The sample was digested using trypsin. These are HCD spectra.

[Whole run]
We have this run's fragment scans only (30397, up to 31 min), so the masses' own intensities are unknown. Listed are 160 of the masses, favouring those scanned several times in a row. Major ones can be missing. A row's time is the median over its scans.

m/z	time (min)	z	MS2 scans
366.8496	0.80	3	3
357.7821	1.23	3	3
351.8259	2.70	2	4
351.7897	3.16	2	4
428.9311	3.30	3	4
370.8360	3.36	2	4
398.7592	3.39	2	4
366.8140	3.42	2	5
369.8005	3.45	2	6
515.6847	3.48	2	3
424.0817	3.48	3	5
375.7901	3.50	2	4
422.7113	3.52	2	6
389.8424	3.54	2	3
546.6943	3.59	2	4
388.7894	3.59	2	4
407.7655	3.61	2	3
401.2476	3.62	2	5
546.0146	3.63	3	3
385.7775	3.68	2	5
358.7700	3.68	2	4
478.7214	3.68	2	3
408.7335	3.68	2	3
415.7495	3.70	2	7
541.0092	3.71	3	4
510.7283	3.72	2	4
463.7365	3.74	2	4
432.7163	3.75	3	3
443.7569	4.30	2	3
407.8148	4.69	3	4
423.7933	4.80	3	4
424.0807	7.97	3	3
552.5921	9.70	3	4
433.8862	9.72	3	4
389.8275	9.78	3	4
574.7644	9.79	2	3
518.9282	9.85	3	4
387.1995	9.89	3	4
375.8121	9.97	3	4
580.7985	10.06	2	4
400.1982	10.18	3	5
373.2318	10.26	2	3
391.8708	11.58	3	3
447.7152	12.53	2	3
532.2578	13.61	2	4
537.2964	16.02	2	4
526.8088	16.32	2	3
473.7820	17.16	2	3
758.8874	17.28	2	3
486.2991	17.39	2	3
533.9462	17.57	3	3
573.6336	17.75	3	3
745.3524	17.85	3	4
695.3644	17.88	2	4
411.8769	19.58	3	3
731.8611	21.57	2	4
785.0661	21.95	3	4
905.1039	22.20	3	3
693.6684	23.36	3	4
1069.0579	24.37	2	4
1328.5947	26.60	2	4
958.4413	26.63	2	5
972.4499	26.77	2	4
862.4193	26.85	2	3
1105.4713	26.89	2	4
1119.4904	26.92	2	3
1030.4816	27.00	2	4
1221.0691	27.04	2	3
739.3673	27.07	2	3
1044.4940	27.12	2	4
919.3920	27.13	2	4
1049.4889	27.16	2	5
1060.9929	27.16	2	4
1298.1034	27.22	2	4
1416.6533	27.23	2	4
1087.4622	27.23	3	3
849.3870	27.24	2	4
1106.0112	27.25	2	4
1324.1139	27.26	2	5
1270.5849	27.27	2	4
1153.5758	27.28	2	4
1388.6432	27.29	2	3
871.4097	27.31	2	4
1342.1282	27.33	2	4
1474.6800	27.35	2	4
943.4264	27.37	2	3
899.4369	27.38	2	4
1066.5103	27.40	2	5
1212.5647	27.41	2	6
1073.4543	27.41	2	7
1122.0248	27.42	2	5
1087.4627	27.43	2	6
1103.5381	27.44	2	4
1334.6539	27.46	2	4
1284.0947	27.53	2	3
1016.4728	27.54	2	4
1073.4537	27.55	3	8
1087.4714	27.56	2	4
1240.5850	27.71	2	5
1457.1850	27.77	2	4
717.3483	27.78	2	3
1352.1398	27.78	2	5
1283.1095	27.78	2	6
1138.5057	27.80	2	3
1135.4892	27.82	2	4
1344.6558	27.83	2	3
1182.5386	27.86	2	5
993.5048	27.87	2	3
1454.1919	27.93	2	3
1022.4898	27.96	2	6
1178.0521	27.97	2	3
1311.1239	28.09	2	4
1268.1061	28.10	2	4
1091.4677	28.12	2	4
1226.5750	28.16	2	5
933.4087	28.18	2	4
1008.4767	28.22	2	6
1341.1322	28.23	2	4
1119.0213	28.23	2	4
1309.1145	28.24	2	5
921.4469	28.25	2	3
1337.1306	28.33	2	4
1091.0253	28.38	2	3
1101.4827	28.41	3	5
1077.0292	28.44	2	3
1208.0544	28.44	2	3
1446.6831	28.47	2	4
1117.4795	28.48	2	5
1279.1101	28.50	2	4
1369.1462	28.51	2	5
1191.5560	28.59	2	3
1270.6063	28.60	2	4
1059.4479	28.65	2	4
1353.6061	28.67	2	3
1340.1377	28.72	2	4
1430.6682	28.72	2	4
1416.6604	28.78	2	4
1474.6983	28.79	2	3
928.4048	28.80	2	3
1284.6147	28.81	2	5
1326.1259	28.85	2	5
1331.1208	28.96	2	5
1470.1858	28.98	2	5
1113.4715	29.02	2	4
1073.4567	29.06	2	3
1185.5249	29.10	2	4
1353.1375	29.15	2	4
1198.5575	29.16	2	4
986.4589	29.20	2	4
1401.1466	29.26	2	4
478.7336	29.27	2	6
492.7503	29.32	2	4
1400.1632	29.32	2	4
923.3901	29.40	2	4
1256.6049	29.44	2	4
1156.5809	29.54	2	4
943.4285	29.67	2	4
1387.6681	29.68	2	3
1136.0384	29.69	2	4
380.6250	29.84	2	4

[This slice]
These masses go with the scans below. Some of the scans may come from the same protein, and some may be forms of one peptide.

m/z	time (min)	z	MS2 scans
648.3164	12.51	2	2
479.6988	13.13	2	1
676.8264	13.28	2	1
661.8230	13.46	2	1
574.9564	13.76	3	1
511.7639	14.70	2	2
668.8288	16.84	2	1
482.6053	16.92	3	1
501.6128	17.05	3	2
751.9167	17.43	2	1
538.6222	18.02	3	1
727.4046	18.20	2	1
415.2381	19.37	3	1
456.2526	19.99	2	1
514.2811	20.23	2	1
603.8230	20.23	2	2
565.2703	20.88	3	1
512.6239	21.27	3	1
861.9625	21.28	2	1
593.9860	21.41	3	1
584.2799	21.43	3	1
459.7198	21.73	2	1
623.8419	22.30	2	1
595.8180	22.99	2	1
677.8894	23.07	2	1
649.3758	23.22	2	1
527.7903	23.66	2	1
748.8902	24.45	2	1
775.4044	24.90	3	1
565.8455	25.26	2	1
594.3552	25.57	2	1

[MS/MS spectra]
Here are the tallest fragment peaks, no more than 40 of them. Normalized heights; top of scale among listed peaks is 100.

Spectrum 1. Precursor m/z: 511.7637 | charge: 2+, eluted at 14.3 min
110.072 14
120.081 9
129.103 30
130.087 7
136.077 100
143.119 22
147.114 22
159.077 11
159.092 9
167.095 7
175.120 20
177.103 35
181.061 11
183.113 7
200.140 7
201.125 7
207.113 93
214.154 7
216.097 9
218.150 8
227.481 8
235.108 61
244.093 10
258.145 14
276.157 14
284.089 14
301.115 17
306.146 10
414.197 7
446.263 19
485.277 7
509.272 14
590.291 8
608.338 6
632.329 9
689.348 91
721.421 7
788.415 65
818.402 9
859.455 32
Peptide: YAVGE(+57.02)GIEK - likely, 75%
Identified fragments:
110.072 14 unknown
120.081 9 unknown
129.103 30 y1-H2O
130.087 7 y1-NH3
136.077 100 imm. Y
143.119 22 unknown
147.114 22 y1
159.077 11 unknown
159.092 9 unknown
167.095 7 unknown
175.120 20 unknown
177.103 35 unknown
181.061 11 unknown
183.113 7 unknown
200.140 7 unknown
201.125 7 unknown
207.113 93 a2
214.154 7 unknown
216.097 9 internal GE(+57.02)-CO
218.150 8 unknown
227.481 8 unknown
235.108 61 b2
244.093 10 internal GE(+57.02)
258.145 14 y2-H2O
276.157 14 y2
284.089 14 unknown
301.115 17 internal GE(+57.02)G
306.146 10 unknown
414.197 7 internal AVGE(+57.02)
446.263 19 y4
485.277 7 unknown
509.272 14 unknown
590.291 8 unknown
608.338 6 unknown
632.329 9 y5
689.348 91 y6
721.421 7 unknown
788.415 65 y7
818.402 9 unknown
859.455 32 y8

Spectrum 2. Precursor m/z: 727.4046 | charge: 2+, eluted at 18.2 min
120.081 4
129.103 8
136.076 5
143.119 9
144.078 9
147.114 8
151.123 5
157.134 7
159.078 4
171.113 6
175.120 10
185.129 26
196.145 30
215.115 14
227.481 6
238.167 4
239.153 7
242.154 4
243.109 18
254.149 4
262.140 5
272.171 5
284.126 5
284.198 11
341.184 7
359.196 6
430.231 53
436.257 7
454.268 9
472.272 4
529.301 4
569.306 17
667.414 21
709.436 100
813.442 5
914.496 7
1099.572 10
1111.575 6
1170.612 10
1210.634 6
Peptide: IAVAGQTGNLVPADK - near certain, 99%
Identified fragments:
120.081 4 unknown
129.103 8 y1-H2O
136.076 5 unknown
143.119 9 unknown
144.078 9 unknown
147.114 8 y1
151.123 5 unknown
157.134 7 a2
159.078 4 unknown
171.113 6 unknown
175.120 10 unknown
185.129 26 b2
196.145 30 unknown
215.115 14 unknown
227.481 6 unknown
238.167 4 unknown
239.153 7 unknown
242.154 4 unknown
243.109 18 unknown
254.149 4 unknown
262.140 5 y2
272.171 5 unknown
284.126 5 internal PAD
284.198 11 b3
341.184 7 unknown
359.196 6 unknown
430.231 53 y4
436.257 7 unknown
454.268 9 unknown
472.272 4 unknown
529.301 4 y5
569.306 17 unknown
667.414 21 unknown
709.436 100 unknown
813.442 5 y8
914.496 7 y9
1099.572 10 y11
1111.575 6 unknown
1170.612 10 y12
1210.634 6 unknown

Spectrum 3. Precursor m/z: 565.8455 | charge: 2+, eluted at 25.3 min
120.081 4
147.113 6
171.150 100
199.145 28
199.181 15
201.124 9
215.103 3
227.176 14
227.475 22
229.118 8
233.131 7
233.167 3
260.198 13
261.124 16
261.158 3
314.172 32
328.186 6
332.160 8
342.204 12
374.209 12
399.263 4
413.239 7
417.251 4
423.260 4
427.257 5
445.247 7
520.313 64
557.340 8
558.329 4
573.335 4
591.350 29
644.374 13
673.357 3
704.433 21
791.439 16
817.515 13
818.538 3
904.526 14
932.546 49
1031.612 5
Peptide: VVDLLAPYIK - near certain, 99%
Identified fragments:
120.081 4 unknown
147.113 6 y1
171.150 100 a2
199.145 28 b2
199.181 15 internal LL-CO
201.124 9 internal DL-CO
215.103 3 internal VD
227.176 14 internal LL
227.475 22 unknown
229.118 8 internal DL
233.131 7 internal PY-CO
233.167 3 unknown
260.198 13 y2
261.124 16 internal PY
261.158 3 unknown
314.172 32 b3
328.186 6 internal VDL
332.160 8 internal APY
342.204 12 internal DLL
374.209 12 internal PYI
399.263 4 a4
413.239 7 internal DLLA
417.251 4 unknown
423.260 4 y3
427.257 5 b4
445.247 7 internal LAPY
520.313 64 y4
557.340 8 unknown
558.329 4 unknown
573.335 4 unknown
591.350 29 y5
644.374 13 unknown
673.357 3 unknown
704.433 21 y6
791.439 16 unknown
817.515 13 y7
818.538 3 unknown
904.526 14 unknown
932.546 49 y8
1031.612 5 y9

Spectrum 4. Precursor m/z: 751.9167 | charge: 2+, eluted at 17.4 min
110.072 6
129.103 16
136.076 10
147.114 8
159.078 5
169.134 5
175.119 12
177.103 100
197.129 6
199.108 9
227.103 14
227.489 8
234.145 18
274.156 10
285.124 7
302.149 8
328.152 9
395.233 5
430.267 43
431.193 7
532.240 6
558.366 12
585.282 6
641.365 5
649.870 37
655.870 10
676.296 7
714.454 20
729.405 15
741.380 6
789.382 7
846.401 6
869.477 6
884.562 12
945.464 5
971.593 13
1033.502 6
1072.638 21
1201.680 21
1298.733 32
Peptide: (+57.02)-FPETSGIGVKPVSK - very likely, 85%
Identified fragments:
110.072 6 unknown
129.103 16 y1-H2O
136.076 10 unknown
147.114 8 y1
159.078 5 unknown
169.134 5 internal PV-CO
175.119 12 unknown
177.103 100 a1
197.129 6 internal PV
199.108 9 internal PE-CO
227.103 14 internal PE
227.489 8 unknown
234.145 18 y2
274.156 10 a2
285.124 7 unknown
302.149 8 b2
328.152 9 internal PET
395.233 5 unknown
430.267 43 y4
431.193 7 b3
532.240 6 b4
558.366 12 y5
585.282 6 unknown
641.365 5 y13-NH3++
649.870 37 y13++
655.870 10 unknown
676.296 7 b6
714.454 20 y7
729.405 15 unknown
741.380 6 unknown
789.382 7 b7
846.401 6 b8
869.477 6 unknown
884.562 12 y9
945.464 5 b9
971.593 13 y10
1033.502 6 unknown
1072.638 21 y11
1201.680 21 y12
1298.733 32 y13

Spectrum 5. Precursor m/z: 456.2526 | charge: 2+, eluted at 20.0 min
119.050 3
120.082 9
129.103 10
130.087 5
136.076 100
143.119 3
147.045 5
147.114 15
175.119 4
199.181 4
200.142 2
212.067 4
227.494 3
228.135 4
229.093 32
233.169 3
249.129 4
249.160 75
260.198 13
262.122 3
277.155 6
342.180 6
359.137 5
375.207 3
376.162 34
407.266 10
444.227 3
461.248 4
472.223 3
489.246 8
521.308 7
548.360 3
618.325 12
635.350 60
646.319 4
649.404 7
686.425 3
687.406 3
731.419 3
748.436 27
Peptide: YINNFLK - near certain, 99%
Identified fragments:
119.050 3 unknown
120.082 9 imm. F
129.103 10 y1-H2O
130.087 5 y1-NH3
136.076 100 imm. Y
143.119 3 unknown
147.045 5 unknown
147.114 15 y1
175.119 4 unknown
199.181 4 unknown
200.142 2 unknown
212.067 4 unknown
227.494 3 unknown
228.135 4 internal IN
229.093 32 internal NN
233.169 3 unknown
249.129 4 unknown
249.160 75 a2
260.198 13 y2
262.122 3 unknown
277.155 6 b2
342.180 6 internal INN
359.137 5 unknown
375.207 3 unknown
376.162 34 internal NNF
407.266 10 y3
444.227 3 unknown
461.248 4 unknown
472.223 3 unknown
489.246 8 internal INNF
521.308 7 y4
548.360 3 unknown
618.325 12 y5-NH3
635.350 60 y5
646.319 4 unknown
649.404 7 unknown
686.425 3 unknown
687.406 3 unknown
731.419 3 unknown
748.436 27 y6

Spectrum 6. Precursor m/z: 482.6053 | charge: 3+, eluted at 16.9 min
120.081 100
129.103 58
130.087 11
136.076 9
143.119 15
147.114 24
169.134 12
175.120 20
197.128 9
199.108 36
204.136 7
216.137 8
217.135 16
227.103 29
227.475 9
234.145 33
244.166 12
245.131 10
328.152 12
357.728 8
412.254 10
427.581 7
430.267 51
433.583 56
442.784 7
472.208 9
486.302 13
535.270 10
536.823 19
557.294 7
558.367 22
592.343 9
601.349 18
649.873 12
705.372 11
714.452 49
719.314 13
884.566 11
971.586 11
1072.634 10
Against scan 4, the neutral mass is about 57.02 Da lighter. Shared peaks include that scan's y2, y4, y5, y7, y9, y10, y11 and y13++. Shifted by that mass: that scan's b2 to 245.131.
Peptide: FPETSGIGVKPVSK - near certain, 99%
Identified fragments:
120.081 100 imm. F
129.103 58 y1-H2O
130.087 11 y1-NH3
136.076 9 unknown
143.119 15 unknown
147.114 24 y1
169.134 12 internal PV-CO
175.120 20 unknown
197.128 9 internal PV
199.108 36 internal PE-CO
204.136 7 unknown
216.137 8 y2-H2O
217.135 16 a2
227.103 29 internal PE
227.475 9 unknown
234.145 33 y2
244.166 12 unknown
245.131 10 b2
328.152 12 internal PET
357.728 8 y7++
412.254 10 y4-H2O
427.581 7 unknown
430.267 51 y4
433.583 56 y13+++
442.784 7 y9++
472.208 9 internal PETSG
486.302 13 y10++
535.270 10 unknown
536.823 19 y11++
557.294 7 b11++
558.367 22 y5
592.343 9 y12-H2O++
601.349 18 y12++
649.873 12 y13++
705.372 11 unknown
714.452 49 y7
719.314 13 unknown
884.566 11 y9
971.586 11 y10
1072.634 10 y11

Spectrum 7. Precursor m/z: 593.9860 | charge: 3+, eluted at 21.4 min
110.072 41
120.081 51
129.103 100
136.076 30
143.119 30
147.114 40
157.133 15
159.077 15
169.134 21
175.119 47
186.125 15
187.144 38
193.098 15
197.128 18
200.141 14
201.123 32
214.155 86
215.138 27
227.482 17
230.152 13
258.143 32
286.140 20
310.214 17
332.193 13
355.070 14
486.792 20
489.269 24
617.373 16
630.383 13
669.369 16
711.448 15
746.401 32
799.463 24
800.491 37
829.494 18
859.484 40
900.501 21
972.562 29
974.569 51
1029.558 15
Peptide: (+57.02)-ALSNPEHPFTAIIGGAK - toss-up, 40%
Identified fragments:
110.072 41 imm. H
120.081 51 imm. F
129.103 100 y1-H2O
136.076 30 unknown
143.119 30 unknown
147.114 40 y1
157.133 15 unknown
159.077 15 unknown
169.134 21 unknown
175.119 47 unknown
186.125 15 unknown
187.144 38 unknown
193.098 15 unknown
197.128 18 unknown
200.141 14 y2-H2O
201.123 32 y2-NH3
214.155 86 a2
215.138 27 unknown
227.482 17 unknown
230.152 13 unknown
258.143 32 y3-NH3
286.140 20 unknown
310.214 17 unknown
332.193 13 y4
355.070 14 unknown
486.792 20 unknown
489.269 24 unknown
617.373 16 unknown
630.383 13 unknown
669.369 16 y13++
711.448 15 unknown
746.401 32 unknown
799.463 24 unknown
800.491 37 unknown
829.494 18 unknown
859.484 40 unknown
900.501 21 unknown
972.562 29 unknown
974.569 51 y10
1029.558 15 unknown

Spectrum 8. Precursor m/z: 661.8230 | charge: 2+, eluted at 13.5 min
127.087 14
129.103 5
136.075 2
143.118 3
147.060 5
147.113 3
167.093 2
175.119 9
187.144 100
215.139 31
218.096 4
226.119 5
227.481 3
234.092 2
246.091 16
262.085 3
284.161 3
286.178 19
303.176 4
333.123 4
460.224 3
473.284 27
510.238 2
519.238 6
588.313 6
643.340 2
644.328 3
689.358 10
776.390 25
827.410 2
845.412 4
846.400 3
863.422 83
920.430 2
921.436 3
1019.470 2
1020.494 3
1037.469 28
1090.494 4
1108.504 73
Peptide: unknown

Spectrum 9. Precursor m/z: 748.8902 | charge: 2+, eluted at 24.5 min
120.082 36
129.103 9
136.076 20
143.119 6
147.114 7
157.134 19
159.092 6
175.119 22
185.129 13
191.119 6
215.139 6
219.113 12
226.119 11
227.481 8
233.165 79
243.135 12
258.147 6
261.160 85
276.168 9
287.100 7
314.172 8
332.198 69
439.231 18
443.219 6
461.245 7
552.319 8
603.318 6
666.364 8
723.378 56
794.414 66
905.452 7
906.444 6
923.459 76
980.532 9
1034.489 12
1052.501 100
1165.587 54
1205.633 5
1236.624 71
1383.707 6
Peptide: LFALEEAGNIYTR - near certain, 99%
Identified fragments:
120.082 36 imm. F
129.103 9 unknown
136.076 20 imm. Y
143.119 6 unknown
147.114 7 unknown
157.134 19 internal AL-CO
159.092 6 unknown
175.119 22 y1
185.129 13 internal AL
191.119 6 internal FA-CO
215.139 6 internal LE-CO
219.113 12 internal FA
226.119 11 unknown
227.481 8 unknown
233.165 79 a2
243.135 12 internal LE
258.147 6 unknown
261.160 85 b2
276.168 9 y2
287.100 7 unknown
314.172 8 internal ALE
332.198 69 b3
439.231 18 y3
443.219 6 unknown
461.245 7 unknown
552.319 8 y4
603.318 6 unknown
666.364 8 y5
723.378 56 y6
794.414 66 y7
905.452 7 y8-H2O
906.444 6 unknown
923.459 76 y8
980.532 9 unknown
1034.489 12 y9-H2O
1052.501 100 y9
1165.587 54 y10
1205.633 5 unknown
1236.624 71 y11
1383.707 6 unknown

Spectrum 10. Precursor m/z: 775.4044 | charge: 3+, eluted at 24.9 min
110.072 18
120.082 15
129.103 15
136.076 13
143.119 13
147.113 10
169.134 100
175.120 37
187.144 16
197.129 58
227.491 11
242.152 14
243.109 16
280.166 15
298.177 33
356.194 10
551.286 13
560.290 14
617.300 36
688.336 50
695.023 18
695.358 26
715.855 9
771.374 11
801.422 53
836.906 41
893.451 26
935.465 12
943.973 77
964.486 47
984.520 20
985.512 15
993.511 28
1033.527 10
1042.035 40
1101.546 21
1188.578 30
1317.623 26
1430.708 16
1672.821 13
Peptide: AGLPVTINQLESHYLAGGNVDR - near certain, 99%
Identified fragments:
110.072 18 imm. H
120.082 15 unknown
129.103 15 unknown
136.076 13 imm. Y
143.119 13 unknown
147.113 10 unknown
169.134 100 internal PV-CO
175.120 37 y1
187.144 16 unknown
197.129 58 internal PV
227.491 11 unknown
242.152 14 b3
243.109 16 internal NQ
280.166 15 internal PVT-H2O
298.177 33 internal PVT
356.194 10 internal INQ
551.286 13 unknown
560.290 14 unknown
617.300 36 y6
688.336 50 y7
695.023 18 y19+++
695.358 26 y19+++ M+1
715.855 9 y13++
771.374 11 y14-NH3++
801.422 53 y8
836.906 41 y15++
893.451 26 y16++
935.465 12 y17-NH3++
943.973 77 y17++
964.486 47 y9
984.520 20 unknown
985.512 15 unknown
993.511 28 y18++
1033.527 10 y19-NH3++
1042.035 40 y19++
1101.546 21 y10
1188.578 30 y11
1317.623 26 y12
1430.708 16 y13
1672.821 13 y15

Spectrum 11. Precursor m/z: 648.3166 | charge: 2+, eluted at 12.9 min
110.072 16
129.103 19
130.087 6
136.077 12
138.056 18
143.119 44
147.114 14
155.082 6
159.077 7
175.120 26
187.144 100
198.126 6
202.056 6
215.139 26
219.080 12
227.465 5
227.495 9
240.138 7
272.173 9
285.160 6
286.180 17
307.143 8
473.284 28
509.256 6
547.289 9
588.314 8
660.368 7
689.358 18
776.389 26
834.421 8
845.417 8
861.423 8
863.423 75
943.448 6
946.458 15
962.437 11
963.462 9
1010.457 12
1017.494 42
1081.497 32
Peptide: TIAM(+15.99)SSTDGLQR - near certain, 99%
Identified fragments:
110.072 16 unknown
129.103 19 unknown
130.087 6 unknown
136.077 12 unknown
138.056 18 unknown
143.119 44 unknown
147.114 14 unknown
155.082 6 unknown
159.077 7 unknown
175.120 26 y1
187.144 100 a2
198.126 6 unknown
202.056 6 unknown
215.139 26 b2
219.080 12 internal AM(+15.99)
227.465 5 unknown
227.495 9 unknown
240.138 7 unknown
272.173 9 unknown
285.160 6 unknown
286.180 17 b3
307.143 8 unknown
473.284 28 y4
509.256 6 unknown
547.289 9 unknown
588.314 8 y5
660.368 7 unknown
689.358 18 y6
776.389 26 y7
834.421 8 unknown
845.417 8 y8-H2O
861.423 8 unknown
863.423 75 y8
943.448 6 unknown
946.458 15 y9-CH4SO
962.437 11 unknown
963.462 9 unknown
1010.457 12 y9
1017.494 42 y10-CH4SO
1081.497 32 y10

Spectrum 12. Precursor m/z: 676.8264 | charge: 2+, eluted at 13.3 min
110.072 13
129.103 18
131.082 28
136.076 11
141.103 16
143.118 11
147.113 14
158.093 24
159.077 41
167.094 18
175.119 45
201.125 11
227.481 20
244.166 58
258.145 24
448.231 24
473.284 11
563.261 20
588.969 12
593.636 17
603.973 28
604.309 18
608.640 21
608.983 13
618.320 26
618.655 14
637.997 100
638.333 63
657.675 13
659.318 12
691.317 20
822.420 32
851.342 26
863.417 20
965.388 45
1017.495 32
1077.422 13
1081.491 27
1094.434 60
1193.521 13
Peptide: (+57.02)-TIAM(+15.99)SSTDGLQR - toss-up, 40%
Identified fragments:
110.072 13 unknown
129.103 18 unknown
131.082 28 a1
136.076 11 unknown
141.103 16 unknown
143.118 11 unknown
147.113 14 unknown
158.093 24 y1-NH3
159.077 41 b1
167.094 18 unknown
175.119 45 y1
201.125 11 unknown
227.481 20 unknown
244.166 58 a2
258.145 24 unknown
448.231 24 unknown
473.284 11 y4
563.261 20 unknown
588.969 12 unknown
593.636 17 unknown
603.973 28 unknown
604.309 18 unknown
608.640 21 unknown
608.983 13 unknown
618.320 26 unknown
618.655 14 unknown
637.997 100 unknown
638.333 63 unknown
657.675 13 unknown
659.318 12 unknown
691.317 20 unknown
822.420 32 unknown
851.342 26 unknown
863.417 20 y8
965.388 45 unknown
1017.495 32 y10-CH4SO
1077.422 13 unknown
1081.491 27 y10
1094.434 60 unknown
1193.521 13 unknown

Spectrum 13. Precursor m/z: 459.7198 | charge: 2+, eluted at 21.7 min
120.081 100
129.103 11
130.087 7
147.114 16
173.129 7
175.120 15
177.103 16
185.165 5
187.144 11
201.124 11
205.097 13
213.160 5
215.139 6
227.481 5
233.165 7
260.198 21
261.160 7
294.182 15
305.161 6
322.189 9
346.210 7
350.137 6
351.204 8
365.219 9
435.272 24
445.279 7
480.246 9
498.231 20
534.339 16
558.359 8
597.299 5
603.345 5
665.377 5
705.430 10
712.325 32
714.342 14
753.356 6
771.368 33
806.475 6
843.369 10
Peptide: FGSFDAFK - near certain, 99%
Identified fragments:
120.081 100 imm. F
129.103 11 y1-H2O
130.087 7 y1-NH3
147.114 16 y1
173.129 7 unknown
175.120 15 unknown
177.103 16 a2
185.165 5 unknown
187.144 11 unknown
201.124 11 unknown
205.097 13 b2
213.160 5 unknown
215.139 6 unknown
227.481 5 unknown
233.165 7 unknown
260.198 21 unknown
261.160 7 unknown
294.182 15 y2
305.161 6 unknown
322.189 9 unknown
346.210 7 unknown
350.137 6 internal SFD
351.204 8 unknown
365.219 9 y3
435.272 24 unknown
445.279 7 unknown
480.246 9 y4
498.231 20 unknown
534.339 16 unknown
558.359 8 unknown
597.299 5 unknown
603.345 5 unknown
665.377 5 unknown
705.430 10 unknown
712.325 32 unknown
714.342 14 y6
753.356 6 y7-H2O
771.368 33 y7
806.475 6 unknown
843.369 10 unknown

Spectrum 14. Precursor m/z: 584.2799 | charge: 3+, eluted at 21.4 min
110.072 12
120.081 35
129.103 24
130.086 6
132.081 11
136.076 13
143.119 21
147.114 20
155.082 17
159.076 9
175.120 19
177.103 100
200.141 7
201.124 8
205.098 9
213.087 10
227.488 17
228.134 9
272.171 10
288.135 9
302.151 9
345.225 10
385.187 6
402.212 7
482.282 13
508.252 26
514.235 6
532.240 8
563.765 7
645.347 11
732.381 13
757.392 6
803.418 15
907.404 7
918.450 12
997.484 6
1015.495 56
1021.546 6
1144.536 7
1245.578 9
Peptide: (+57.02)-FPGFTEPDASYHGLR - very likely, 85%
Identified fragments:
110.072 12 imm. H
120.081 35 imm. F
129.103 24 unknown
130.086 6 unknown
132.081 11 unknown
136.076 13 imm. Y
143.119 21 unknown
147.114 20 unknown
155.082 17 internal PG
159.076 9 internal AS
175.120 19 y1
177.103 100 a1
200.141 7 unknown
201.124 8 unknown
205.098 9 b1
213.087 10 internal PD
227.488 17 unknown
228.134 9 unknown
272.171 10 unknown
288.135 9 unknown
302.151 9 b2
345.225 10 y3
385.187 6 unknown
402.212 7 y7++
482.282 13 y4
508.252 26 y9++
514.235 6 unknown
532.240 8 internal PGFTE
563.765 7 y10-H2O++
645.347 11 y5
732.381 13 y6
757.392 6 unknown
803.418 15 y7
907.404 7 unknown
918.450 12 y8
997.484 6 y9-H2O
1015.495 56 y9
1021.546 6 unknown
1144.536 7 y10
1245.578 9 y11

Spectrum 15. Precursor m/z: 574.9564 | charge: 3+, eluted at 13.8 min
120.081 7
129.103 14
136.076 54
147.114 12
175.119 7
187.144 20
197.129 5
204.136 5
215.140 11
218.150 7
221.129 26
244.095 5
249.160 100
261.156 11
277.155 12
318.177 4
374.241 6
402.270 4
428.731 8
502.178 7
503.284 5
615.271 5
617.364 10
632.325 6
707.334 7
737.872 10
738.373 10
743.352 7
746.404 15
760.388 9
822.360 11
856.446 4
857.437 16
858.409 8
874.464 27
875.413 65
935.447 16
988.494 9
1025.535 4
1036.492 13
Peptide: TFTGPH(+57.02)GGGGPGSGPVGVK - long shot, 30%
Identified fragments:
120.081 7 imm. F
129.103 14 y1-H2O
136.076 54 unknown
147.114 12 y1
175.119 7 unknown
187.144 20 unknown
197.129 5 unknown
204.136 5 unknown
215.140 11 unknown
218.150 7 unknown
221.129 26 a2
244.095 5 unknown
249.160 100 unknown
261.156 11 unknown
277.155 12 unknown
318.177 4 unknown
374.241 6 unknown
402.270 4 y4
428.731 8 unknown
502.178 7 unknown
503.284 5 unknown
615.271 5 unknown
617.364 10 unknown
632.325 6 unknown
707.334 7 unknown
737.872 10 y17++
738.373 10 y17++ M+1
743.352 7 unknown
746.404 15 unknown
760.388 9 unknown
822.360 11 unknown
856.446 4 unknown
857.437 16 unknown
858.409 8 unknown
874.464 27 unknown
875.413 65 unknown
935.447 16 unknown
988.494 9 unknown
1025.535 4 y13
1036.492 13 unknown

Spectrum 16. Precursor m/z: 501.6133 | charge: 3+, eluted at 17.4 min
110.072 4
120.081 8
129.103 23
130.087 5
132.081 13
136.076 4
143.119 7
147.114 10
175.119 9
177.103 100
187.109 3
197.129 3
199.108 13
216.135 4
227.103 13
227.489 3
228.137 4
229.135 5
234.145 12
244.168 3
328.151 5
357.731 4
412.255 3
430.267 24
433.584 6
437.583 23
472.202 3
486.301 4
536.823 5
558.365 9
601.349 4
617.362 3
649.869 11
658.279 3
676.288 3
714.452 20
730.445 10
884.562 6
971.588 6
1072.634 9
The same neutral mass as scan 4, at another charge and at about the same time. Recurring here: that scan's y2, y4, y5, y7, y9, y10, y11 and y13++.
Peptide: (+57.02)-FPETSGIGVKPVSK - very likely, 85%
Identified fragments:
110.072 4 unknown
120.081 8 imm. F
129.103 23 y1-H2O
130.087 5 y1-NH3
132.081 13 unknown
136.076 4 unknown
143.119 7 unknown
147.114 10 y1
175.119 9 unknown
177.103 100 a1
187.109 3 internal VS
197.129 3 internal PV
199.108 13 internal PE-CO
216.135 4 y2-H2O
227.103 13 internal PE
227.489 3 unknown
228.137 4 internal GIG
229.135 5 unknown
234.145 12 y2
244.168 3 unknown
328.151 5 internal PET
357.731 4 y7++
412.255 3 y4-H2O
430.267 24 y4
433.584 6 y13+++
437.583 23 unknown
472.202 3 internal PETSG
486.301 4 y10++
536.823 5 y11++
558.365 9 y5
601.349 4 y12++
617.362 3 unknown
649.869 11 y13++
658.279 3 b6-H2O
676.288 3 b6
714.452 20 y7
730.445 10 unknown
884.562 6 y9
971.588 6 y10
1072.634 9 y11

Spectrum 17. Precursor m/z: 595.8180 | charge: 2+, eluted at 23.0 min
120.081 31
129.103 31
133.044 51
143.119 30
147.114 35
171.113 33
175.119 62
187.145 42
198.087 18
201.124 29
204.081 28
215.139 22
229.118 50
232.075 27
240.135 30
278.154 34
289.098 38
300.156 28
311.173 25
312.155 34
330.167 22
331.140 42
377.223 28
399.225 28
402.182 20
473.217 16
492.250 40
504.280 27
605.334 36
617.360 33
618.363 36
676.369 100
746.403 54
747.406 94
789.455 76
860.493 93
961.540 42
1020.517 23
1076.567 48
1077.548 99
Peptide: IGC(+57.02)AIAIDVMK - near certain, 99%
Identified fragments:
120.081 31 unknown
129.103 31 y1-H2O
133.044 51 imm. C(cam)
143.119 30 a2
147.114 35 y1
171.113 33 b2
175.119 62 unknown
187.145 42 unknown
198.087 18 unknown
201.124 29 internal ID-CO
204.081 28 internal C(+57.02)A-CO
215.139 22 unknown
229.118 50 internal ID
232.075 27 internal C(+57.02)A
240.135 30 unknown
278.154 34 y2
289.098 38 internal GC(+57.02)A
300.156 28 internal AID
311.173 25 unknown
312.155 34 unknown
330.167 22 unknown
331.140 42 b3
377.223 28 y3
399.225 28 internal AIDV
402.182 20 b4
473.217 16 unknown
492.250 40 y4
504.280 27 unknown
605.334 36 y5
617.360 33 unknown
618.363 36 unknown
676.369 100 y6
746.403 54 unknown
747.406 94 unknown
789.455 76 y7
860.493 93 y8
961.540 42 unknown
1020.517 23 y9
1076.567 48 unknown
1077.548 99 y10

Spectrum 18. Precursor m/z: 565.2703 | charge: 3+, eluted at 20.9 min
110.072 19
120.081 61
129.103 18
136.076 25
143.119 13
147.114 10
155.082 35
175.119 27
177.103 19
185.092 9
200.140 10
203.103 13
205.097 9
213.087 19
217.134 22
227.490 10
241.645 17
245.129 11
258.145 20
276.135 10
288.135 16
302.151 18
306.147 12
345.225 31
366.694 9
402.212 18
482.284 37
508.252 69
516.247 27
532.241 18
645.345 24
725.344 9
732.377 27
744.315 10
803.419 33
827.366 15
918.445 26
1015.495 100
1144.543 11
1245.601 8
Compared with scan 14, this peptide measures about 57.03 Da lighter. Recurring here: that scan's y6, y7, y7++, y8, y9, y9++, y10 and y11. Shifted by that mass: scan 14's b2 to 245.129.
Peptide: FPGFTEPDASYHGLR - near certain, 99%
Identified fragments:
110.072 19 imm. H
120.081 61 imm. F
129.103 18 unknown
136.076 25 imm. Y
143.119 13 unknown
147.114 10 unknown
155.082 35 internal PG
175.119 27 y1
177.103 19 internal GF-CO
185.092 9 internal PD-CO
200.140 10 unknown
203.103 13 unknown
205.097 9 internal GF
213.087 19 internal PD
217.134 22 a2
227.490 10 unknown
241.645 17 y4++
245.129 11 b2
258.145 20 unknown
276.135 10 unknown
288.135 16 internal GFT-H2O
302.151 18 b3
306.147 12 internal GFT
345.225 31 y3
366.694 9 y6++
402.212 18 y7++
482.284 37 y4
508.252 69 y9++
516.247 27 y14+++
532.241 18 internal PGFTE
645.345 24 y5
725.344 9 y13++
732.377 27 y6
744.315 10 unknown
803.419 33 y7
827.366 15 unknown
918.445 26 y8
1015.495 100 y9
1144.543 11 y10
1245.601 8 y11

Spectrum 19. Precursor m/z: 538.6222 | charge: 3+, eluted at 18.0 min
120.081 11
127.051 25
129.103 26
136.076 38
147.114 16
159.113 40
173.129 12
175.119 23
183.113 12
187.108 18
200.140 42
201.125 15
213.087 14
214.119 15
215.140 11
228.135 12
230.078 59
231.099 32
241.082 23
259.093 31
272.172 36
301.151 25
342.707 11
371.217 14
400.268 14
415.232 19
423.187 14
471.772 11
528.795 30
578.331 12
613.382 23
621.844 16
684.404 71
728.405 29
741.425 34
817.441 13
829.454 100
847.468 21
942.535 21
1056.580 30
Peptide: EEISVNITDNVKPR - near certain, 99%
Identified fragments:
120.081 11 unknown
127.051 25 unknown
129.103 26 unknown
136.076 38 unknown
147.114 16 unknown
159.113 40 internal SV-CO
173.129 12 internal IS-CO
175.119 23 y1
183.113 12 internal IS-H2O
187.108 18 internal SV
200.140 42 internal NI-CO
201.125 15 internal IS
213.087 14 unknown
214.119 15 internal VN
215.140 11 internal IT
228.135 12 internal NI
230.078 59 internal DN
231.099 32 a2
241.082 23 b2-H2O
259.093 31 b2
272.172 36 y2
301.151 25 internal SVN
342.707 11 unknown
371.217 14 unknown
400.268 14 y3
415.232 19 y7++
423.187 14 unknown
471.772 11 y8++
528.795 30 y9++
578.331 12 y10++
613.382 23 y5
621.844 16 y11++
684.404 71 unknown
728.405 29 y6
741.425 34 unknown
817.441 13 unknown
829.454 100 y7
847.468 21 unknown
942.535 21 y8
1056.580 30 y9

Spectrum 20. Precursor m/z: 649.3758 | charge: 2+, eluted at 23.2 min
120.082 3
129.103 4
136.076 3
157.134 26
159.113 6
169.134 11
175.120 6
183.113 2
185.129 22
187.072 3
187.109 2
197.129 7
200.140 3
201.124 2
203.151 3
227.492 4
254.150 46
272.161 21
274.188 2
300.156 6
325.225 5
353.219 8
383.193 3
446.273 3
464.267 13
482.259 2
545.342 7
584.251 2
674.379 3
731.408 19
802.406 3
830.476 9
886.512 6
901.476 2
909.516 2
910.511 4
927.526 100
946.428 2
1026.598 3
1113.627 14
Peptide: AISVPVGEVTLGR - near certain, 99%
Identified fragments:
120.082 3 unknown
129.103 4 unknown
136.076 3 unknown
157.134 26 a2
159.113 6 internal SV-CO
169.134 11 internal VP-CO
175.120 6 y1
183.113 2 internal IS-H2O
185.129 22 b2
187.072 3 internal GE
187.109 2 internal SV
197.129 7 internal VP
200.140 3 unknown
201.124 2 internal IS
203.151 3 unknown
227.492 4 unknown
254.150 46 b3-H2O
272.161 21 b3
274.188 2 unknown
300.156 6 unknown
325.225 5 unknown
353.219 8 b4-H2O
383.193 3 internal PVGE
446.273 3 y4
464.267 13 y9++
482.259 2 internal PVGEV
545.342 7 y5
584.251 2 unknown
674.379 3 y6
731.408 19 y7
802.406 3 unknown
830.476 9 y8
886.512 6 unknown
901.476 2 unknown
909.516 2 y9-H2O
910.511 4 unknown
927.526 100 y9
946.428 2 unknown
1026.598 3 y10
1113.627 14 y11

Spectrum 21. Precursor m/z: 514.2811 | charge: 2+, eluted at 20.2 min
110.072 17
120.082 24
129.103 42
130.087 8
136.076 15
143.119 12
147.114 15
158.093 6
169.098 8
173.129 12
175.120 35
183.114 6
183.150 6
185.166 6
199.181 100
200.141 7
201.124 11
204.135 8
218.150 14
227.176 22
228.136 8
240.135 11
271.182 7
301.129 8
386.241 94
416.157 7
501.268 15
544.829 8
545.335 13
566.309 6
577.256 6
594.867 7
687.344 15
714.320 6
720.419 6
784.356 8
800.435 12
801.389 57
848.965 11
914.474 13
Peptide: IINWDPAAK - near certain, 99%
Identified fragments:
110.072 17 unknown
120.082 24 unknown
129.103 42 y1-H2O
130.087 8 y1-NH3
136.076 15 unknown
143.119 12 unknown
147.114 15 y1
158.093 6 unknown
169.098 8 internal PA
173.129 12 unknown
175.120 35 unknown
183.114 6 unknown
183.150 6 unknown
185.166 6 unknown
199.181 100 a2
200.141 7 y2-H2O
201.124 11 y2-NH3
204.135 8 unknown
218.150 14 y2
227.176 22 b2
228.136 8 internal IN
240.135 11 internal PAA
271.182 7 unknown
301.129 8 internal NW
386.241 94 y4
416.157 7 internal NWD
501.268 15 y5
544.829 8 unknown
545.335 13 unknown
566.309 6 unknown
577.256 6 unknown
594.867 7 unknown
687.344 15 y6
714.320 6 unknown
720.419 6 unknown
784.356 8 unknown
800.435 12 unknown
801.389 57 y7
848.965 11 unknown
914.474 13 y8

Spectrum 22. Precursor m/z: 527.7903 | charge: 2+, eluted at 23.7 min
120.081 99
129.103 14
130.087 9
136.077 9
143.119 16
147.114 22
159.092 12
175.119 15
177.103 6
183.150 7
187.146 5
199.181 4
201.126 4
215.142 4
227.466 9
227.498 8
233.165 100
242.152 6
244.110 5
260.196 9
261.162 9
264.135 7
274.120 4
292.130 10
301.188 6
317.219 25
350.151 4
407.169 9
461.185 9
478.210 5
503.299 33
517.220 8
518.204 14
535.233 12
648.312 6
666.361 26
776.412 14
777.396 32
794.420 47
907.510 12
Peptide: FIQYWGIK - near certain, 99%
Identified fragments:
120.081 99 imm. F
129.103 14 y1-H2O
130.087 9 y1-NH3
136.077 9 imm. Y
143.119 16 unknown
147.114 22 y1
159.092 12 imm. W
175.119 15 unknown
177.103 6 unknown
183.150 7 unknown
187.146 5 unknown
199.181 4 unknown
201.126 4 unknown
215.142 4 unknown
227.466 9 unknown
227.498 8 unknown
233.165 100 a2
242.152 6 internal IQ
244.110 5 internal WG
260.196 9 y2
261.162 9 b2
264.135 7 internal QY-CO
274.120 4 unknown
292.130 10 internal QY
301.188 6 unknown
317.219 25 y3
350.151 4 internal YW
407.169 9 unknown
461.185 9 unknown
478.210 5 internal QYW
503.299 33 y4
517.220 8 unknown
518.204 14 unknown
535.233 12 internal QYWG
648.312 6 unknown
666.361 26 y5
776.412 14 unknown
777.396 32 y6-NH3
794.420 47 y6
907.510 12 y7

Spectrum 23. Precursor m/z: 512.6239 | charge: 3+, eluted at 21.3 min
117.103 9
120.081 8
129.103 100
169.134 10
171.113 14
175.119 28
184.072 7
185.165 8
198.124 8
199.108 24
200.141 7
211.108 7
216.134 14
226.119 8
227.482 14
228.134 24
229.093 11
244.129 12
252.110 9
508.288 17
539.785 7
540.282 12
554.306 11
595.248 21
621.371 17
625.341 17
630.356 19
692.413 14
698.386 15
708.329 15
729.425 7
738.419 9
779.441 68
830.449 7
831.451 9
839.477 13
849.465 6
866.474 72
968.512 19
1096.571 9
Peptide: VQVLQETLAHIER - near certain, 99%
Identified fragments:
117.103 9 unknown
120.081 8 unknown
129.103 100 unknown
169.134 10 unknown
171.113 14 unknown
175.119 28 y1
184.072 7 unknown
185.165 8 unknown
198.124 8 unknown
199.108 24 unknown
200.141 7 a2
211.108 7 b2-NH3
216.134 14 unknown
226.119 8 unknown
227.482 14 unknown
228.134 24 b2
229.093 11 unknown
244.129 12 unknown
252.110 9 unknown
508.288 17 unknown
539.785 7 y9-H2O++
540.282 12 y9-NH3++
554.306 11 y4
595.248 21 unknown
621.371 17 unknown
625.341 17 y5
630.356 19 unknown
692.413 14 unknown
698.386 15 unknown
708.329 15 unknown
729.425 7 unknown
738.419 9 y6
779.441 68 unknown
830.449 7 unknown
831.451 9 unknown
839.477 13 y7
849.465 6 unknown
866.474 72 unknown
968.512 19 y8
1096.571 9 y9

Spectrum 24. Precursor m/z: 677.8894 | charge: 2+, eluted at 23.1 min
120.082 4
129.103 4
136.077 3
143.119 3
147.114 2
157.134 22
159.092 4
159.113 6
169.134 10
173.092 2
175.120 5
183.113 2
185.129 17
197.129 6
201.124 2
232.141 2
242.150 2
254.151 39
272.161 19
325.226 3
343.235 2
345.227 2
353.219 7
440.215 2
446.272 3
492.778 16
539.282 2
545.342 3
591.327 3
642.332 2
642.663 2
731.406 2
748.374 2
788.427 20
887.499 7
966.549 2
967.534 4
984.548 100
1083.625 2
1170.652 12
Compared with scan 20, the neutral mass is about 57.03 Da heavier. The peaks in common include scan 20's b2, b3, y1, y4 and y5. Shifted by that mass, divided by the ion's charge: that scan's y6 to 731.406, y7 to 788.427, y8 to 887.499, y9 to 984.548, y9++ to 492.778.
Peptide: AISVPVGE(+57.02)VTLGR - very likely, 90%
Identified fragments:
120.082 4 unknown
129.103 4 unknown
136.077 3 unknown
143.119 3 unknown
147.114 2 unknown
157.134 22 a2
159.092 4 unknown
159.113 6 unknown
169.134 10 internal VP-CO
173.092 2 unknown
175.120 5 y1
183.113 2 internal IS-H2O
185.129 17 b2
197.129 6 internal VP
201.124 2 internal IS
232.141 2 y2
242.150 2 unknown
254.151 39 b3-H2O
272.161 19 b3
325.226 3 unknown
343.235 2 unknown
345.227 2 y3
353.219 7 b4-H2O
440.215 2 internal PVGE(+57.02)
446.272 3 y4
492.778 16 y9++
539.282 2 internal PVGE(+57.02)V
545.342 3 y5
591.327 3 unknown
642.332 2 unknown
642.663 2 unknown
731.406 2 y6
748.374 2 unknown
788.427 20 y7
887.499 7 y8
966.549 2 y9-H2O
967.534 4 unknown
984.548 100 y9
1083.625 2 y10
1170.652 12 y11

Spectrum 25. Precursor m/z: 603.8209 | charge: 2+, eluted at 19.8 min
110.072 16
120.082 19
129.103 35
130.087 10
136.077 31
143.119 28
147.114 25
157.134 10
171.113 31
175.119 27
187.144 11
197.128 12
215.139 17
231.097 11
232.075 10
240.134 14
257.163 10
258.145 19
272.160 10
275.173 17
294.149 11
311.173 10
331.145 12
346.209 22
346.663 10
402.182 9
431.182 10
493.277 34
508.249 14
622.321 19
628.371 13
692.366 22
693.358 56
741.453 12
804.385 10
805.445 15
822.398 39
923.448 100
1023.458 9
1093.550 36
Compared with scan 17, the neutral mass is about 16.01 Da heavier. The peaks in common include that scan's b2, b3, b4 and y1. Moved by the same mass: scan 17's y4 to 508.249, y6 to 692.366, y7 to 805.445, y10 to 1093.550.
Peptide: IGC(+57.02)AIAIDVM(+15.99)K - very likely, 90%
Identified fragments:
110.072 16 unknown
120.082 19 unknown
129.103 35 y1-H2O
130.087 10 y1-NH3
136.077 31 unknown
143.119 28 a2
147.114 25 y1
157.134 10 unknown
171.113 31 b2
175.119 27 unknown
187.144 11 unknown
197.128 12 unknown
215.139 17 unknown
231.097 11 unknown
232.075 10 unknown
240.134 14 unknown
257.163 10 unknown
258.145 19 unknown
272.160 10 unknown
275.173 17 unknown
294.149 11 y2
311.173 10 y5++
331.145 12 b3
346.209 22 unknown
346.663 10 unknown
402.182 9 b4
431.182 10 unknown
493.277 34 unknown
508.249 14 y4
622.321 19 unknown
628.371 13 y6-CH4SO
692.366 22 y6
693.358 56 unknown
741.453 12 y7-CH4SO
804.385 10 unknown
805.445 15 y7
822.398 39 unknown
923.448 100 unknown
1023.458 9 unknown
1093.550 36 y10

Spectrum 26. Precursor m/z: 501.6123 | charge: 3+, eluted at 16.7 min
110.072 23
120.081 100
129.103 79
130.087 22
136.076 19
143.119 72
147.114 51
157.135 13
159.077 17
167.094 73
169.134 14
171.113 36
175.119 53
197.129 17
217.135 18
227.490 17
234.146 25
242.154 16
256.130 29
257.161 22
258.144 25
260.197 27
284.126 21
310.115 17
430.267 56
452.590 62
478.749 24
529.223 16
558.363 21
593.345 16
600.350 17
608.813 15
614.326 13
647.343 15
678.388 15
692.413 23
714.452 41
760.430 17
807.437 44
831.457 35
Peptide: (+57.02)-FPETSGIGVKPVSK - long shot, 25%; alternatively FPE(+57.02)TSGIGVKPVSK - long shot, 15%
Identified fragments, assuming the first:
110.072 23 unknown
120.081 100 imm. F
129.103 79 y1-H2O
130.087 22 y1-NH3
136.076 19 unknown
143.119 72 unknown
147.114 51 y1
157.135 13 unknown
159.077 17 unknown
167.094 73 unknown
169.134 14 unknown
171.113 36 unknown
175.119 53 unknown
197.129 17 unknown
217.135 18 unknown
227.490 17 unknown
234.146 25 y2
242.154 16 unknown
256.130 29 unknown
257.161 22 unknown
258.144 25 internal SGI
260.197 27 unknown
284.126 21 unknown
310.115 17 unknown
430.267 56 y4
452.590 62 unknown
478.749 24 unknown
529.223 16 unknown
558.363 21 y5
593.345 16 unknown
600.350 17 unknown
608.813 15 unknown
614.326 13 unknown
647.343 15 unknown
678.388 15 unknown
692.413 23 unknown
714.452 41 y7
760.430 17 unknown
807.437 44 unknown
831.457 35 unknown

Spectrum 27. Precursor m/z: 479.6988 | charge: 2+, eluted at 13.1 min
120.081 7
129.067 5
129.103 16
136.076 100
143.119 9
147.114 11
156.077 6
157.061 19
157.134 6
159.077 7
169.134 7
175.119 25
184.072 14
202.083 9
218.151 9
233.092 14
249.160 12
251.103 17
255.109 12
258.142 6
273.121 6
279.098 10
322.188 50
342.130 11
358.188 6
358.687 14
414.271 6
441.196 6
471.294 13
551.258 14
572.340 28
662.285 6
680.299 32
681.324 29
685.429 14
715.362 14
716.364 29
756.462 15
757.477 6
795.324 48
Peptide: YDENDFR - near certain, 98%
Identified fragments:
120.081 7 imm. F
129.067 5 unknown
129.103 16 unknown
136.076 100 imm. Y
143.119 9 unknown
147.114 11 unknown
156.077 6 unknown
157.061 19 unknown
157.134 6 unknown
159.077 7 unknown
169.134 7 unknown
175.119 25 y1
184.072 14 unknown
202.083 9 unknown
218.151 9 unknown
233.092 14 unknown
249.160 12 unknown
251.103 17 a2
255.109 12 unknown
258.142 6 unknown
273.121 6 unknown
279.098 10 b2
322.188 50 y2
342.130 11 unknown
358.188 6 unknown
358.687 14 unknown
414.271 6 unknown
441.196 6 unknown
471.294 13 unknown
551.258 14 y4
572.340 28 unknown
662.285 6 y5-H2O
680.299 32 y5
681.324 29 unknown
685.429 14 unknown
715.362 14 unknown
716.364 29 unknown
756.462 15 unknown
757.477 6 unknown
795.324 48 y6

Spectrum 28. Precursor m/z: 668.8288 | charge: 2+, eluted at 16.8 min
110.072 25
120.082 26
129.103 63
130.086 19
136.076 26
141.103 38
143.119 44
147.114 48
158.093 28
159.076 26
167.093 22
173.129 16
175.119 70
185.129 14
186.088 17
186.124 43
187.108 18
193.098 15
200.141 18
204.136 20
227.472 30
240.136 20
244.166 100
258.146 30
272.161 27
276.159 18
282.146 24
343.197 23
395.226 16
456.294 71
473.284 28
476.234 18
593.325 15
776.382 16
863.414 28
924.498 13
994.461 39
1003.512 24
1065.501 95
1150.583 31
Compared with scan 11, the neutral mass is about 41.02 Da heavier. The peaks in common include that scan's y1, y4, y7 and y8.
Peptide: (+57.02)-TIAMSSTDGLQR - likely, 80%
Identified fragments:
110.072 25 unknown
120.082 26 unknown
129.103 63 unknown
130.086 19 unknown
136.076 26 unknown
141.103 38 unknown
143.119 44 unknown
147.114 48 unknown
158.093 28 y1-NH3
159.076 26 b1
167.093 22 unknown
173.129 16 unknown
175.119 70 y1
185.129 14 unknown
186.088 17 unknown
186.124 43 unknown
187.108 18 unknown
193.098 15 unknown
200.141 18 unknown
204.136 20 unknown
227.472 30 unknown
240.136 20 unknown
244.166 100 a2
258.146 30 unknown
272.161 27 b2
276.159 18 unknown
282.146 24 unknown
343.197 23 b3
395.226 16 unknown
456.294 71 unknown
473.284 28 y4
476.234 18 unknown
593.325 15 unknown
776.382 16 y7
863.414 28 y8
924.498 13 unknown
994.461 39 y9
1003.512 24 unknown
1065.501 95 y10
1150.583 31 unknown

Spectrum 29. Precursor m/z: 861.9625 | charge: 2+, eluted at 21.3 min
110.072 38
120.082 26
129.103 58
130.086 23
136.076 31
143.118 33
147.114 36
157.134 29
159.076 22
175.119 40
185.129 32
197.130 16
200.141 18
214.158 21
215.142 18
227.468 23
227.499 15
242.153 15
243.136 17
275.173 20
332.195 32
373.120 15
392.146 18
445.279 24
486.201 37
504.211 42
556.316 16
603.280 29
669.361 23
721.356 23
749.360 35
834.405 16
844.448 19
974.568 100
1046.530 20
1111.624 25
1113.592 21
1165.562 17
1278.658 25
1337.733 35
Peptide: ALSNPEHPFTAIIGGAK - near certain, 99%
Identified fragments:
110.072 38 imm. H
120.082 26 imm. F
129.103 58 y1-H2O
130.086 23 y1-NH3
136.076 31 unknown
143.118 33 unknown
147.114 36 y1
157.134 29 a2
159.076 22 unknown
175.119 40 unknown
185.129 32 b2
197.130 16 unknown
200.141 18 y2-H2O
214.158 21 unknown
215.142 18 unknown
227.468 23 unknown
227.499 15 unknown
242.153 15 unknown
243.136 17 unknown
275.173 20 y3
332.195 32 y4
373.120 15 unknown
392.146 18 unknown
445.279 24 y5
486.201 37 unknown
504.211 42 unknown
556.316 16 y11++
603.280 29 unknown
669.361 23 y13++
721.356 23 unknown
749.360 35 b7
834.405 16 unknown
844.448 19 unknown
974.568 100 y10
1046.530 20 unknown
1111.624 25 y11
1113.592 21 unknown
1165.562 17 b11
1278.658 25 b12
1337.733 35 y13

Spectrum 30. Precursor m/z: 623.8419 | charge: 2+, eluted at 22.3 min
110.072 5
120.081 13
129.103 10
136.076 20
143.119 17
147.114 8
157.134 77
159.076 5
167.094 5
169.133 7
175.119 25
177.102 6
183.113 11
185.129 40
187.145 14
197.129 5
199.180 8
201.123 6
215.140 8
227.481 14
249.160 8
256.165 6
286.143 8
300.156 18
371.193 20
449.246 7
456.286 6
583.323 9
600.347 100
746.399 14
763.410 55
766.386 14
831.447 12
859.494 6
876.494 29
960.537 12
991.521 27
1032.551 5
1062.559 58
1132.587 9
Peptide: AIADLYPTLNR - near certain, 99%
Identified fragments:
110.072 5 unknown
120.081 13 unknown
129.103 10 unknown
136.076 20 imm. Y
143.119 17 unknown
147.114 8 unknown
157.134 77 a2
159.076 5 unknown
167.094 5 unknown
169.133 7 unknown
175.119 25 y1
177.102 6 unknown
183.113 11 unknown
185.129 40 b2
187.145 14 internal TL-CO
197.129 5 internal TL-H2O
199.180 8 unknown
201.123 6 unknown
215.140 8 internal TL
227.481 14 unknown
249.160 8 unknown
256.165 6 b3
286.143 8 unknown
300.156 18 internal IAD
371.193 20 b4
449.246 7 unknown
456.286 6 unknown
583.323 9 y5-NH3
600.347 100 y5
746.399 14 unknown
763.410 55 y6
766.386 14 unknown
831.447 12 unknown
859.494 6 unknown
876.494 29 y7
960.537 12 unknown
991.521 27 y8
1032.551 5 unknown
1062.559 58 y9
1132.587 9 unknown

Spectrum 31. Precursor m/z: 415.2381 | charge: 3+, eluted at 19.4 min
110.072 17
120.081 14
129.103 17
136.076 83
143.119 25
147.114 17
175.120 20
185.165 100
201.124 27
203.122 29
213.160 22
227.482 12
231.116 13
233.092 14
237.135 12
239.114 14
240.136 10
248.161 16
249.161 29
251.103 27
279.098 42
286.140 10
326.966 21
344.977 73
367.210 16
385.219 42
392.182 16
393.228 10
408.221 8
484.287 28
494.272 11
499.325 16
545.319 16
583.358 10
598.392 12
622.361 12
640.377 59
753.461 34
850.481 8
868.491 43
Peptide: VLYDLGVVHTK - near certain, 99%
Identified fragments:
110.072 17 imm. H
120.081 14 unknown
129.103 17 y1-H2O
136.076 83 imm. Y
143.119 25 unknown
147.114 17 y1
175.120 20 unknown
185.165 100 a2
201.124 27 unknown
203.122 29 unknown
213.160 22 b2
227.482 12 unknown
231.116 13 unknown
233.092 14 unknown
237.135 12 internal VH
239.114 14 internal HT
240.136 10 unknown
248.161 16 y2
249.161 29 unknown
251.103 27 internal YD-CO
279.098 42 internal YD
286.140 10 internal DLG
326.966 21 unknown
344.977 73 unknown
367.210 16 y3-H2O
385.219 42 y3
392.182 16 internal LYD
393.228 10 internal GVVH
408.221 8 unknown
484.287 28 y4
494.272 11 unknown
499.325 16 unknown
545.319 16 unknown
583.358 10 y5
598.392 12 unknown
622.361 12 y6-H2O
640.377 59 y6
753.461 34 y7
850.481 8 y8-H2O
868.491 43 y8

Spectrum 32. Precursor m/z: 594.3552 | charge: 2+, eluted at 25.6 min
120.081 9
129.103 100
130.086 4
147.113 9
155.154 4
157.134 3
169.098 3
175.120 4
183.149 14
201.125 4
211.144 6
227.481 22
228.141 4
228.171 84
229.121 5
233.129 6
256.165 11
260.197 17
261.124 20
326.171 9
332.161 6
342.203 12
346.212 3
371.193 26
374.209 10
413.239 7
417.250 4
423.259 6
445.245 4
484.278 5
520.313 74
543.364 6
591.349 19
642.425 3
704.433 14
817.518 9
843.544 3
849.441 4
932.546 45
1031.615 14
Against scan 3, this peptide measures about 57.02 Da heavier. The peaks in common include that scan's y2, y3, y4, y5, y6, y7, y8 and y9. Moved by the same mass: scan 3's b2 to 256.165, b3 to 371.193, b4 to 484.278.
Peptide: (+57.02)-VVDLLAPYIK - very likely, 85%
Identified fragments:
120.081 9 unknown
129.103 100 a1
130.086 4 y1-NH3
147.113 9 y1
155.154 4 unknown
157.134 3 unknown
169.098 3 internal AP
175.120 4 unknown
183.149 14 unknown
201.125 4 unknown
211.144 6 unknown
227.481 22 unknown
228.141 4 unknown
228.171 84 a2
229.121 5 unknown
233.129 6 internal PY-CO
256.165 11 b2
260.197 17 y2
261.124 20 internal PY
326.171 9 unknown
332.161 6 internal APY
342.203 12 internal DLL
346.212 3 unknown
371.193 26 b3
374.209 10 internal PYI
413.239 7 internal DLLA
417.250 4 unknown
423.259 6 y3
445.245 4 internal LAPY
484.278 5 b4
520.313 74 y4
543.364 6 unknown
591.349 19 y5
642.425 3 unknown
704.433 14 y6
817.518 9 y7
843.544 3 unknown
849.441 4 unknown
932.546 45 y8
1031.615 14 y9

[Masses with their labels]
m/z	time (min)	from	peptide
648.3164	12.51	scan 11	TIAM(+15.99)SSTDGLQR
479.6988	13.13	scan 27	YDENDFR
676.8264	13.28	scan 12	(+57.02)-TIAM(+15.99)SSTDGLQR (only a guess)
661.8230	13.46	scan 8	not assigned
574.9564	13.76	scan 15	TFTGPH(+57.02)GGGGPGSGPVGVK (only a guess)
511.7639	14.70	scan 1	YAVGE(+57.02)GIEK (uncertain)
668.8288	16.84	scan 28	(+57.02)-TIAMSSTDGLQR (uncertain)
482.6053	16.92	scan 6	FPETSGIGVKPVSK
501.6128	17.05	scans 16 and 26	(+57.02)-FPETSGIGVKPVSK
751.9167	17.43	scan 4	(+57.02)-FPETSGIGVKPVSK
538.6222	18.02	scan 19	EEISVNITDNVKPR
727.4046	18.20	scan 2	IAVAGQTGNLVPADK
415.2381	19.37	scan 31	VLYDLGVVHTK
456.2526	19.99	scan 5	YINNFLK
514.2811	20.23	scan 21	IINWDPAAK
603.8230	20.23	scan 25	IGC(+57.02)AIAIDVM(+15.99)K
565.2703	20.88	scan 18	FPGFTEPDASYHGLR
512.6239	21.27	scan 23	VQVLQETLAHIER
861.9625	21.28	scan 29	ALSNPEHPFTAIIGGAK
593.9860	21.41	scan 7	(+57.02)-ALSNPEHPFTAIIGGAK (only a guess)
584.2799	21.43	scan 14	(+57.02)-FPGFTEPDASYHGLR
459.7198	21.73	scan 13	FGSFDAFK
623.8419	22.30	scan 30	AIADLYPTLNR
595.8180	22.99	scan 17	IGC(+57.02)AIAIDVMK
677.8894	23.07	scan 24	AISVPVGE(+57.02)VTLGR
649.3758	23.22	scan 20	AISVPVGEVTLGR
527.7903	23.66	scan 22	FIQYWGIK
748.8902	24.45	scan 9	LFALEEAGNIYTR
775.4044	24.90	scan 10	AGLPVTINQLESHYLAGGNVDR
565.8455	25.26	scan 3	VVDLLAPYIK
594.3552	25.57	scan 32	(+57.02)-VVDLLAPYIK